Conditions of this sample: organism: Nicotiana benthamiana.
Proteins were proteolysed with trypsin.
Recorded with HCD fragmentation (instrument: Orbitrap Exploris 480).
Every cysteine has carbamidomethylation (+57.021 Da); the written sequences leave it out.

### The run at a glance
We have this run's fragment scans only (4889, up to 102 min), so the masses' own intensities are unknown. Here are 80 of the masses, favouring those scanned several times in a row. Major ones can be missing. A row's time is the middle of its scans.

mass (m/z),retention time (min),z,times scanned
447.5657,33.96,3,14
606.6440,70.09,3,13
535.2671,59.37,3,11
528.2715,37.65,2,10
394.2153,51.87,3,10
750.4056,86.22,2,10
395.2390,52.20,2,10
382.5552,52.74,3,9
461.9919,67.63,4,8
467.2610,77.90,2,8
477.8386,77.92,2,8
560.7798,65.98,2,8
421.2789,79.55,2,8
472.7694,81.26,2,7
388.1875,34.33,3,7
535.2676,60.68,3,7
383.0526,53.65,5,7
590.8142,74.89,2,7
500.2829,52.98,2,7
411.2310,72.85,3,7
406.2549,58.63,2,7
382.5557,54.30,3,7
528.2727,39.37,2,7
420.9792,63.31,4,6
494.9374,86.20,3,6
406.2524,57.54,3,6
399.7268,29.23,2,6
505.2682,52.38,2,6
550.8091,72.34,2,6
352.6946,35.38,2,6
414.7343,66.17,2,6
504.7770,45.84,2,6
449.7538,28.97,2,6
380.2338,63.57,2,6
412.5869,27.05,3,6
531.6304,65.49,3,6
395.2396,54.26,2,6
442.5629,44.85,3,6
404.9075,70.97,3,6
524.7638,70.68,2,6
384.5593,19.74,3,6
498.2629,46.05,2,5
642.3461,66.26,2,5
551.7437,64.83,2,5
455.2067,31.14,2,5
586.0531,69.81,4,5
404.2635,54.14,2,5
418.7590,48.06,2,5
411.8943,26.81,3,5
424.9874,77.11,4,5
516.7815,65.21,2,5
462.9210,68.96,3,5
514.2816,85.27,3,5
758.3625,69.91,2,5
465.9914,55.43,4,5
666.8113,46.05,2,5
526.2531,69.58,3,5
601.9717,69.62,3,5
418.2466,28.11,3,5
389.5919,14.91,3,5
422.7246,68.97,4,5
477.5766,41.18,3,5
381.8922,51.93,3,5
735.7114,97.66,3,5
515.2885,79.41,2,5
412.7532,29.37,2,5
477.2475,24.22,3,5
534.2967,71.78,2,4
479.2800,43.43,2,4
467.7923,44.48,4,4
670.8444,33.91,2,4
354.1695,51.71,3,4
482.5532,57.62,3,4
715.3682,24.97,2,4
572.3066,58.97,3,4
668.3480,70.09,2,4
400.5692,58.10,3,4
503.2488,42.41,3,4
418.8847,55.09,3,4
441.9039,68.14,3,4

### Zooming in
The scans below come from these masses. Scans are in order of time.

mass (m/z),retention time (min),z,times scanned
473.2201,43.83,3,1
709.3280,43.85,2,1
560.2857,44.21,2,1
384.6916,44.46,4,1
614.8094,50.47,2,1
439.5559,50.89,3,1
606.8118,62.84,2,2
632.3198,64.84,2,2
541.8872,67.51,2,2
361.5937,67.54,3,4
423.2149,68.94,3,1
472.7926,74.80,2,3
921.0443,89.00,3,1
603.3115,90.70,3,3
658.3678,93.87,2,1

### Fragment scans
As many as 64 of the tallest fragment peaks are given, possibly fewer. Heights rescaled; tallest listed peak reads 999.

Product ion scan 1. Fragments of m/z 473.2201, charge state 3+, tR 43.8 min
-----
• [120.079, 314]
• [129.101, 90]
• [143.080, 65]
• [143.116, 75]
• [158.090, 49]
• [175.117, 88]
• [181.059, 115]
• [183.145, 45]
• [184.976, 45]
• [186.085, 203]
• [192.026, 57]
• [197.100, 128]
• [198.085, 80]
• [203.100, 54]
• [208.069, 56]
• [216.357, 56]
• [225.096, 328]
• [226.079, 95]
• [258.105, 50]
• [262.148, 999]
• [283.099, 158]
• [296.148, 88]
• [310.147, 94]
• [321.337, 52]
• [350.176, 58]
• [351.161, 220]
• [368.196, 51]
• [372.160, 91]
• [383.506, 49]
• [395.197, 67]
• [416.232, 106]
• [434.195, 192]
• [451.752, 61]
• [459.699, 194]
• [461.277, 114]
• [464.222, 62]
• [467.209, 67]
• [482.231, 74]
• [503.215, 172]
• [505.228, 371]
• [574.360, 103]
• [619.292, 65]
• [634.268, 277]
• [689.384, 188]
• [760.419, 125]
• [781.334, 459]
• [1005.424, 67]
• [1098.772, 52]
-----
What each peak is: 120.079 -> F immonium | 158.090 -> y1-NH3 | 175.117 -> y1 | 225.096 -> b2-H2O | 226.079 -> b2-NH3 | 258.105 -> int. EAG | 262.148 -> y2 | 283.099 -> b3-NH3 | 310.147 -> b6-H2O(2+) | 372.160 -> int. SHF | 395.197 -> b4-H2O | 434.195 -> y4 | 459.699 -> y8(2+) | 467.209 -> parent-H2O(3+) | 482.231 -> b5-H2O | 503.215 -> y9(2+) | 505.228 -> y5 | 619.292 -> b6-H2O | 634.268 -> y6 | 781.334 -> y7 | 1005.424 -> y9
Putative peptide: QNGISHFEAGDSR
ID confidence: confident

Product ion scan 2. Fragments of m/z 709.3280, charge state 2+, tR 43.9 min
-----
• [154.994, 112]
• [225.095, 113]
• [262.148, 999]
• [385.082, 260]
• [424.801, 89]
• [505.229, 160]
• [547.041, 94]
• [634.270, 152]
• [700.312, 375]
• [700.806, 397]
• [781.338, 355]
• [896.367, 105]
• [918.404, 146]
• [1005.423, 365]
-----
Same neutral mass as scan 1, at another charge and at about the same time. Shared peaks include that scan's y2, y5, y6, y7 and y9.
What each peak is: 225.095 -> b2-H2O | 262.148 -> y2 | 505.229 -> y5 | 634.270 -> y6 | 700.312 -> parent-H2O(2+) | 700.806 -> parent-NH3(2+) | 781.338 -> y7 | 896.367 -> b8-NH3 | 918.404 -> y8 | 1005.423 -> y9
Putative peptide: QNGISHFEAGDSR
ID confidence: confident

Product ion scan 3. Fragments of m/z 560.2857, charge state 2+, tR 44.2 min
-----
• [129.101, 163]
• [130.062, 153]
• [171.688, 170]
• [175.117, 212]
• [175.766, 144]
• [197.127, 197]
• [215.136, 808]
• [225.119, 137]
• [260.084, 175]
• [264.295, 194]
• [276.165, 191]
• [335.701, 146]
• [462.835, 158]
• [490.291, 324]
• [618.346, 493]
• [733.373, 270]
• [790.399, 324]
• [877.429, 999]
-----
What each peak is: 175.117 -> y1 | 215.136 -> a2 | 225.119 -> b2-H2O | 260.084 -> int. SGD | 276.165 -> y2 | 490.291 -> y4 | 618.346 -> y5 | 733.373 -> y6 | 790.399 -> y7 | 877.429 -> y8
Putative peptide: ELSGDQTLTR
ID confidence: confident

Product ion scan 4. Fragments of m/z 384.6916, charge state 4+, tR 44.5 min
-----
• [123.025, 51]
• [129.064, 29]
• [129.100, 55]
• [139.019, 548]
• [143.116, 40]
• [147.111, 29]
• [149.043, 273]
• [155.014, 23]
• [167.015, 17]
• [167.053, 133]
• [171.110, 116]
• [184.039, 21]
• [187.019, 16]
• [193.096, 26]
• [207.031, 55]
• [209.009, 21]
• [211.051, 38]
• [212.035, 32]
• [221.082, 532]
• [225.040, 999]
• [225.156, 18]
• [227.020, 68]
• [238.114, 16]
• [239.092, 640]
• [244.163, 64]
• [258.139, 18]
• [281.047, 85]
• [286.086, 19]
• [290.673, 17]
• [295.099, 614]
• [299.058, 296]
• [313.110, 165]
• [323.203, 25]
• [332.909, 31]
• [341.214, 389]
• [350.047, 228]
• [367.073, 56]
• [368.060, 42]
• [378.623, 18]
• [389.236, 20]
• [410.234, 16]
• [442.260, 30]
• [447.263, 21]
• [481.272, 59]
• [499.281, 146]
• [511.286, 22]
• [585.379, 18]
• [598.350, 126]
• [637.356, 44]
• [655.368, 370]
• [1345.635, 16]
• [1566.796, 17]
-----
What each peak is: -
Putative peptide: none found

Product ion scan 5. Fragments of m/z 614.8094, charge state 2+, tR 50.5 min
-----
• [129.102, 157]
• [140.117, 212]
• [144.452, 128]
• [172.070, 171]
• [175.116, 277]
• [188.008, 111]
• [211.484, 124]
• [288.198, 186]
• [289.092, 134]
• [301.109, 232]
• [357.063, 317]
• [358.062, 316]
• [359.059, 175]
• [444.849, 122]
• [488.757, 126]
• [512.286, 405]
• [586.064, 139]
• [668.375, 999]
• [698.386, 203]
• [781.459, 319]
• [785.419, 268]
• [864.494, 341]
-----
What each peak is: 172.070 -> b2 | 175.116 -> y1 | 288.198 -> y2 | 301.109 -> b3 | 512.286 -> y4 | 668.375 -> y6 | 781.459 -> y7 | 864.494 -> y8-CH4SO
Putative peptide: NGEM[Oxidation]LGVSHLR
ID confidence: confident

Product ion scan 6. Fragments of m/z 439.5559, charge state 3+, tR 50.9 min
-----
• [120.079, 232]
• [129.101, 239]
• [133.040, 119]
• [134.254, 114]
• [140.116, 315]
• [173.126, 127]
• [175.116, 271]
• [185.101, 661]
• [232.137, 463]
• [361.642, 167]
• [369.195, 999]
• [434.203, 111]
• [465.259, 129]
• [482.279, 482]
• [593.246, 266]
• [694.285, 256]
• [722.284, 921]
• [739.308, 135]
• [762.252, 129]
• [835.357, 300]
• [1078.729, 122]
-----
What each peak is: 120.079 -> F immonium | 133.040 -> C(cam) immonium | 175.116 -> y1 | 185.101 -> y3(2+) | 232.137 -> y2 | 361.642 -> b5(2+) | 369.195 -> y3 | 434.203 -> y7-NH3(2+) | 482.279 -> y4 | 593.246 -> b4 | 694.285 -> a5 | 722.284 -> b5
Putative peptide: FRECELIHGR
ID confidence: confident

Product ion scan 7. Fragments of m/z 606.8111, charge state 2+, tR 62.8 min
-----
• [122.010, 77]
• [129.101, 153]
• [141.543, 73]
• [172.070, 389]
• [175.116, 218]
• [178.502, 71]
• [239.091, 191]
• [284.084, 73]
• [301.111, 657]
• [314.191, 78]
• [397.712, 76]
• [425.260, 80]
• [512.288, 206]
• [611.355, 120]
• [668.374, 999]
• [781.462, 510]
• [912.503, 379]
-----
Compared with scan 5, this peptide measures about 16.00 Da lighter. Shared peaks include scan 5's b2, b3, y1, y4, y6 and y7.
What each peak is: 172.070 -> b2 | 175.116 -> y1 | 284.084 -> b3-NH3 | 301.111 -> b3 | 425.260 -> y3 | 512.288 -> y4 | 611.355 -> y5 | 668.374 -> y6 | 781.462 -> y7 | 912.503 -> y8
Putative peptide: NGEMLGVSHLR
ID confidence: confident

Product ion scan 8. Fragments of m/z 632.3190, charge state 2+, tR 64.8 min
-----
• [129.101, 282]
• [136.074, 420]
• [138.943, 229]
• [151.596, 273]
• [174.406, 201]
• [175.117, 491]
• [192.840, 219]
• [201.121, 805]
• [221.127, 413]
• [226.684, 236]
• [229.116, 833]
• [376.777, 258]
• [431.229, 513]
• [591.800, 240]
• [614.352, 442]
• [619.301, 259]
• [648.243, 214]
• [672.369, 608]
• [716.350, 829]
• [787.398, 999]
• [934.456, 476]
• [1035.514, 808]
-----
What each peak is: 175.117 -> y1 | 201.121 -> a2 | 229.116 -> b2 | 431.229 -> y3 | 672.369 -> y5 | 787.398 -> y6 | 934.456 -> y7 | 1035.514 -> y8
Putative peptide: VETFDQLQQR
ID confidence: confident

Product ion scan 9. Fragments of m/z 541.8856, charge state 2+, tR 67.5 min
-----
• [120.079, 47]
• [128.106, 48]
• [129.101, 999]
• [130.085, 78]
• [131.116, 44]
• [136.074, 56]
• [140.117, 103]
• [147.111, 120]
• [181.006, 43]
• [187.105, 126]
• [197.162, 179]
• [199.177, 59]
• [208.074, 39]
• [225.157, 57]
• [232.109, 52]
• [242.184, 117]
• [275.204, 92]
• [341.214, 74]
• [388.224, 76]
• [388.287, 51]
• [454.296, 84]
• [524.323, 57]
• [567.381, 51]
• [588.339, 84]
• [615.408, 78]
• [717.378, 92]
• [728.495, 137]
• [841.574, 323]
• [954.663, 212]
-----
What each peak is: 129.101 -> y1-H2O | 130.085 -> y1-NH3 | 147.111 -> y1 | 225.157 -> b2-NH3 | 242.184 -> b2 | 275.204 -> y2 | 341.214 -> int. LVQ | 388.287 -> y3 | 454.296 -> int. LLVQ | 615.408 -> y5 | 728.495 -> y6 | 841.574 -> y7 | 954.663 -> y8
Putative peptide: KLLLVQLKK
ID confidence: confident

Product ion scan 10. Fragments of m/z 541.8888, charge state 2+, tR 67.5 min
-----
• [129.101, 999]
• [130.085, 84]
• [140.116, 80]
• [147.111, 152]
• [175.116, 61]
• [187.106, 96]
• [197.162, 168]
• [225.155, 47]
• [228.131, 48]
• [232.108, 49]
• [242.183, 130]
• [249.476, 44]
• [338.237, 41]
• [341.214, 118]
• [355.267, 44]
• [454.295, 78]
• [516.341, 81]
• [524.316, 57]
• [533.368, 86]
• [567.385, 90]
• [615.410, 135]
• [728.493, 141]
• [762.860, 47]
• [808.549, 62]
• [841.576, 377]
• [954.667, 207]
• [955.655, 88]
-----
Same precursor as scan 9 and at about the same time. Recurring here: that scan's b2, y1, y5, y6, y7 and y8.
What each peak is: 129.101 -> y1-H2O | 130.085 -> y1-NH3 | 147.111 -> y1 | 225.155 -> b2-NH3 | 228.131 -> int. VQ | 242.183 -> b2 | 338.237 -> b3-NH3 | 341.214 -> int. LVQ | 355.267 -> b3 | 454.295 -> int. LLVQ | 516.341 -> y4 | 533.368 -> parent-NH3(2+) | 615.410 -> y5 | 728.493 -> y6 | 808.549 -> b7 | 841.576 -> y7 | 954.667 -> y8
Putative peptide: KLLLVQLKK
ID confidence: confident

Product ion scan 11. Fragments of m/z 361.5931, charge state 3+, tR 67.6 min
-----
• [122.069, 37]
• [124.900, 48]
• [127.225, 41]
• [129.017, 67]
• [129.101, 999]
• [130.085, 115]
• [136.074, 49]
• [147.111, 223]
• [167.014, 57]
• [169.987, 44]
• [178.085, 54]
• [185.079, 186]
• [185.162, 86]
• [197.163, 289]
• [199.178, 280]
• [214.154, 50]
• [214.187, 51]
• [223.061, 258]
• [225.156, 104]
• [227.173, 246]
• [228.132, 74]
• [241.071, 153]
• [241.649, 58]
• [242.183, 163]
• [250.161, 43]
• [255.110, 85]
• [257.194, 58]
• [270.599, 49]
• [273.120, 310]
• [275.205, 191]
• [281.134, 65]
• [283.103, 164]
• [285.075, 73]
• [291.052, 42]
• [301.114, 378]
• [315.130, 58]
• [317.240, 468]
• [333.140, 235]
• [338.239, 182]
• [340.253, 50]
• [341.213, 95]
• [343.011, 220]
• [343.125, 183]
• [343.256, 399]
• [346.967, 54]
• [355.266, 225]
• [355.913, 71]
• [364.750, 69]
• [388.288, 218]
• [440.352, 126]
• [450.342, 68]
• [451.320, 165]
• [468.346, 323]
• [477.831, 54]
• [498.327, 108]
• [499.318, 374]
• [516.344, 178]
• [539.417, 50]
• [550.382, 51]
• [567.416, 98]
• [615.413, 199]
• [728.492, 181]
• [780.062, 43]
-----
The same neutral mass as scan 9, at another charge and at about the same time. Recurring here: scan 9's b2, y1, y2, y3, y5 and y6.
What each peak is: 129.101 -> y1-H2O | 130.085 -> y1-NH3 | 147.111 -> y1 | 214.187 -> a2 | 225.156 -> b2-NH3 | 242.183 -> b2 | 250.161 -> y4-NH3(2+) | 257.194 -> y2-H2O | 275.205 -> y2 | 338.239 -> b3-NH3 | 340.253 -> int. LLL | 341.213 -> int. LVQ | 355.266 -> b3 | 355.913 -> parent-NH3(3+) | 364.750 -> y6(2+) | 388.288 -> y3 | 440.352 -> a4 | 450.342 -> b4-H2O | 451.320 -> b4-NH3 | 468.346 -> b4 | 477.831 -> y8(2+) | 499.318 -> y4-NH3 | 516.344 -> y4 | 539.417 -> a5 | 567.416 -> b5 | 615.413 -> y5 | 728.492 -> y6
Putative peptide: KLLLVQLKK
ID confidence: confident

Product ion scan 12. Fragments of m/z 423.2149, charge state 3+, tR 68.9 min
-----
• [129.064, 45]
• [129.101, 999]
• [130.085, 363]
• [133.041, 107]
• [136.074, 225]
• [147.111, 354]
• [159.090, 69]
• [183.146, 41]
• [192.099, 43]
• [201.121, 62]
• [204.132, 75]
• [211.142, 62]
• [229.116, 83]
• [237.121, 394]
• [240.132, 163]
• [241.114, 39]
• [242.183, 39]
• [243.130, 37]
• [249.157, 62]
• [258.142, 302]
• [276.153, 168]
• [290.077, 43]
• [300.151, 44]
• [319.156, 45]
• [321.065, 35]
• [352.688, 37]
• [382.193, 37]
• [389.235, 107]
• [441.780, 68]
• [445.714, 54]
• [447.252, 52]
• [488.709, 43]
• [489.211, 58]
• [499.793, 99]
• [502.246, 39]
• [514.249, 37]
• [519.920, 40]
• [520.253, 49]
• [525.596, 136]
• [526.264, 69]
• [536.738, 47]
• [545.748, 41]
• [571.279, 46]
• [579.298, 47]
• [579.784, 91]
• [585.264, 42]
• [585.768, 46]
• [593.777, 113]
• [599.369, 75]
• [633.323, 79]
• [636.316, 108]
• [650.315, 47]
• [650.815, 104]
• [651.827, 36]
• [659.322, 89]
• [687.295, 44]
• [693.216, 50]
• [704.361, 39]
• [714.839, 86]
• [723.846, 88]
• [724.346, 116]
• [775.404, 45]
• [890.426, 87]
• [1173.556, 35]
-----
What each peak is: 129.101 -> y1-H2O | 130.085 -> y1-NH3 | 136.074 -> Y immonium | 147.111 -> y1 | 159.090 -> W immonium | 204.132 -> y2 | 237.121 -> a2 | 300.151 -> int. LDA | 319.156 -> y3 | 352.688 -> y6(2+) | 445.714 -> y8(2+) | 447.252 -> y4 | 633.323 -> y5 | 704.361 -> y6 | 775.404 -> y7 | 890.426 -> y8
Putative peptide: TYLDAAWKDGK
ID confidence: confident

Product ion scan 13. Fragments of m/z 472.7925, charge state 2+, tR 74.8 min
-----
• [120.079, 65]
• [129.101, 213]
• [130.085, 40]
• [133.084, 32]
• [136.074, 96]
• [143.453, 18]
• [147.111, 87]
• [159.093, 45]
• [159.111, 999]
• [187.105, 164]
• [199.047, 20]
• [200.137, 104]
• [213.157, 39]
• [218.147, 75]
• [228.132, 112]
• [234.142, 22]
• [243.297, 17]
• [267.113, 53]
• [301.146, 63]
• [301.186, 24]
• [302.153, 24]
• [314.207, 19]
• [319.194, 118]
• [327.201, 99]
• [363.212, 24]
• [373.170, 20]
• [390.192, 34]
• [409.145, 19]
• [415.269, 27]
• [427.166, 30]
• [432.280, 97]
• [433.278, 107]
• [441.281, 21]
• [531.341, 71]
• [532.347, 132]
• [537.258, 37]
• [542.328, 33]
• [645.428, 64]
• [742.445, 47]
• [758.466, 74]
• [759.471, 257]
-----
What each peak is: 129.101 -> y1-H2O | 130.085 -> y1-NH3 | 147.111 -> y1 | 159.111 -> a2 | 187.105 -> b2 | 200.137 -> y2-H2O | 213.157 -> int. LV | 218.147 -> y2 | 228.132 -> int. NL | 301.146 -> b3 | 301.186 -> y3-H2O | 314.207 -> y6-NH3(2+) | 319.194 -> y3 | 327.201 -> int. VNL | 432.280 -> y4 | 531.341 -> y5 | 758.466 -> y7
Putative peptide: SVNLVLTAK
ID confidence: confident

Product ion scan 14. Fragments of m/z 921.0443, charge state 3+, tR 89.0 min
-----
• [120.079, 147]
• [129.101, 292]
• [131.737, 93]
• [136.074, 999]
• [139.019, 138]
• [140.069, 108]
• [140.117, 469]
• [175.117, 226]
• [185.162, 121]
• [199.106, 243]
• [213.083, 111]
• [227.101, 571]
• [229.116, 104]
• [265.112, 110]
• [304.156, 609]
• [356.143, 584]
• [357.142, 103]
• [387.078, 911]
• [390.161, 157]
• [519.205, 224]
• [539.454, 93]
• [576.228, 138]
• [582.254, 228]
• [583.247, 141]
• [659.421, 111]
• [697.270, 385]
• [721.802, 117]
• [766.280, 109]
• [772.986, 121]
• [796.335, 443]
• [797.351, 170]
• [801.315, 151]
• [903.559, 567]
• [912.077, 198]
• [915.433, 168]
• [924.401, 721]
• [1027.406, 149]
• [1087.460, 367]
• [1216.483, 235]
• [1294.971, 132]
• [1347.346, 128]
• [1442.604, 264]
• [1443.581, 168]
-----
What each peak is: 136.074 -> Y immonium | 175.117 -> y1 | 199.106 -> int. PE-CO | 213.083 -> int. DP | 227.101 -> int. PE | 229.116 -> b2 | 304.156 -> y2 | 356.143 -> int. EPE | 390.161 -> y6-NH3(2+) | 519.205 -> int. PEYE | 582.254 -> y4 | 697.270 -> y5 | 721.802 -> y12(2+) | 796.335 -> y6 | 801.315 -> b7 | 924.401 -> y8 | 1027.406 -> b9 | 1087.460 -> y9 | 1216.483 -> y10 | 1442.604 -> y12
Putative peptide: LDLDDNDPEYEPEEYGAVDYDER
ID confidence: confident

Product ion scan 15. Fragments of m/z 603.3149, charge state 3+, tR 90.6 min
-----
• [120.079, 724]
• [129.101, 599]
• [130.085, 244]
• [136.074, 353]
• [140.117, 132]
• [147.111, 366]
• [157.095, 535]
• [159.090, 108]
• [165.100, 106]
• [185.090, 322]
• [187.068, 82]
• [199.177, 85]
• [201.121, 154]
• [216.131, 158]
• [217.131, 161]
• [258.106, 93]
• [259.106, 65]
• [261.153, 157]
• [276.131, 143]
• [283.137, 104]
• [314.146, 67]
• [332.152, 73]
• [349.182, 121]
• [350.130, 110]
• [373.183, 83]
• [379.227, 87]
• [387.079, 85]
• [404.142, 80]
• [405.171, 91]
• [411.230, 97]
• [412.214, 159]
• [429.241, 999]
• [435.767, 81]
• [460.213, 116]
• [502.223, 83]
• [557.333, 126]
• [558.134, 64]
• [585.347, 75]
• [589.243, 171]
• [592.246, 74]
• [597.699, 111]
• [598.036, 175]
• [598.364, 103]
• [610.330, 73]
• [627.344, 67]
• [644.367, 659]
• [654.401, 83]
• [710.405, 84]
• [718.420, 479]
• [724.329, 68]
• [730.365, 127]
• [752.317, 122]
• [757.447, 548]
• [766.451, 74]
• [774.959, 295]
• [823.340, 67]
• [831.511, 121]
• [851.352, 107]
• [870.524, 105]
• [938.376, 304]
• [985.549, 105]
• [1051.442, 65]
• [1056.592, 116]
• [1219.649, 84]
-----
What each peak is: 120.079 -> F immonium | 129.101 -> y1-H2O | 130.085 -> y1-NH3 | 136.074 -> Y immonium | 147.111 -> y1 | 157.095 -> a2 | 185.090 -> b2 | 187.068 -> int. AD | 201.121 -> int. LS | 216.131 -> int. SK | 258.106 -> int. QE | 261.153 -> y2 | 276.131 -> int. FQ | 283.137 -> int. PAN | 314.146 -> b3-H2O | 332.152 -> b3 | 350.130 -> int. YAD | 373.183 -> int. PFQ | 379.227 -> y7(2+) | 405.171 -> int. FQE | 411.230 -> y4-H2O | 412.214 -> y4-NH3 | 429.241 -> y4 | 435.767 -> y8(2+) | 460.213 -> b4 | 502.223 -> int. PFQE | 557.333 -> y5 | 610.330 -> y11(2+) | 627.344 -> y6-NH3 | 644.367 -> y6 | 730.365 -> y13-NH3(2+) | 752.317 -> b6 | 757.447 -> y7 | 870.524 -> y8 | 938.376 -> b8 | 985.549 -> y9 | 1056.592 -> y10 | 1219.649 -> y11
Putative peptide: SPFQEYADILSKPANK
ID confidence: confident

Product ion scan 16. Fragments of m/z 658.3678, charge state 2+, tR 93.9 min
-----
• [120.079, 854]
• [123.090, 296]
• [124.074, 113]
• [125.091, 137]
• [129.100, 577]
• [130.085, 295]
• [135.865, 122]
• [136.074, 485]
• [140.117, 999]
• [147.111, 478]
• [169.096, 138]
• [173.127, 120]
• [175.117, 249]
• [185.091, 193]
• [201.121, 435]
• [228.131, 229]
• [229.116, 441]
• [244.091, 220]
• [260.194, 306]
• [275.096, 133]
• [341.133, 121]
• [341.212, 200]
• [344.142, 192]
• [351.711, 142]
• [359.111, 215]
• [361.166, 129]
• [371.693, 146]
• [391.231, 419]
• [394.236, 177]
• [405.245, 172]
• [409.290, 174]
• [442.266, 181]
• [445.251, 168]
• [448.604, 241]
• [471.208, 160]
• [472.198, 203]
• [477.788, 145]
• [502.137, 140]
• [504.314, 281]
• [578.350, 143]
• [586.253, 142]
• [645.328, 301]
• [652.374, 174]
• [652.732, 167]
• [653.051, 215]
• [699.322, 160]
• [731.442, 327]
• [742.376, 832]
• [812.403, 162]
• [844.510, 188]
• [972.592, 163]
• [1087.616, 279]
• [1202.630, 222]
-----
What each peak is: 129.100 -> y1-H2O | 130.085 -> y1-NH3 | 147.111 -> y1 | 201.121 -> a2 | 229.116 -> b2 | 260.194 -> y2 | 341.212 -> int. LNI | 344.142 -> b3 | 391.231 -> y3 | 472.198 -> b4 | 504.314 -> y4 | 699.322 -> b6 | 731.442 -> y6 | 812.403 -> b7 | 972.592 -> y8 | 1087.616 -> y9 | 1202.630 -> y10
Putative peptide: IDDQLNIIMIK
ID confidence: confident

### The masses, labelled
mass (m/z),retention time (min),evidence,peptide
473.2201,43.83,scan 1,QNGISHFEAGDSR
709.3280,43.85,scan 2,QNGISHFEAGDSR
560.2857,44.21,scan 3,ELSGDQTLTR
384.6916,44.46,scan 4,unknown
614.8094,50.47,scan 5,NGEM[Oxidation]LGVSHLR
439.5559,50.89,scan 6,FRECELIHGR
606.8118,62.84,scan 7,NGEMLGVSHLR
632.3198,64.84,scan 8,VETFDQLQQR
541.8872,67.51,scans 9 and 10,KLLLVQLKK
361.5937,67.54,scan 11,KLLLVQLKK
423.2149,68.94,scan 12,TYLDAAWKDGK
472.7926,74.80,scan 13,SVNLVLTAK
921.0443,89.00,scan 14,LDLDDNDPEYEPEEYGAVDYDER
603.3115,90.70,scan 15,SPFQEYADILSKPANK
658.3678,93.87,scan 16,IDDQLNIIMIK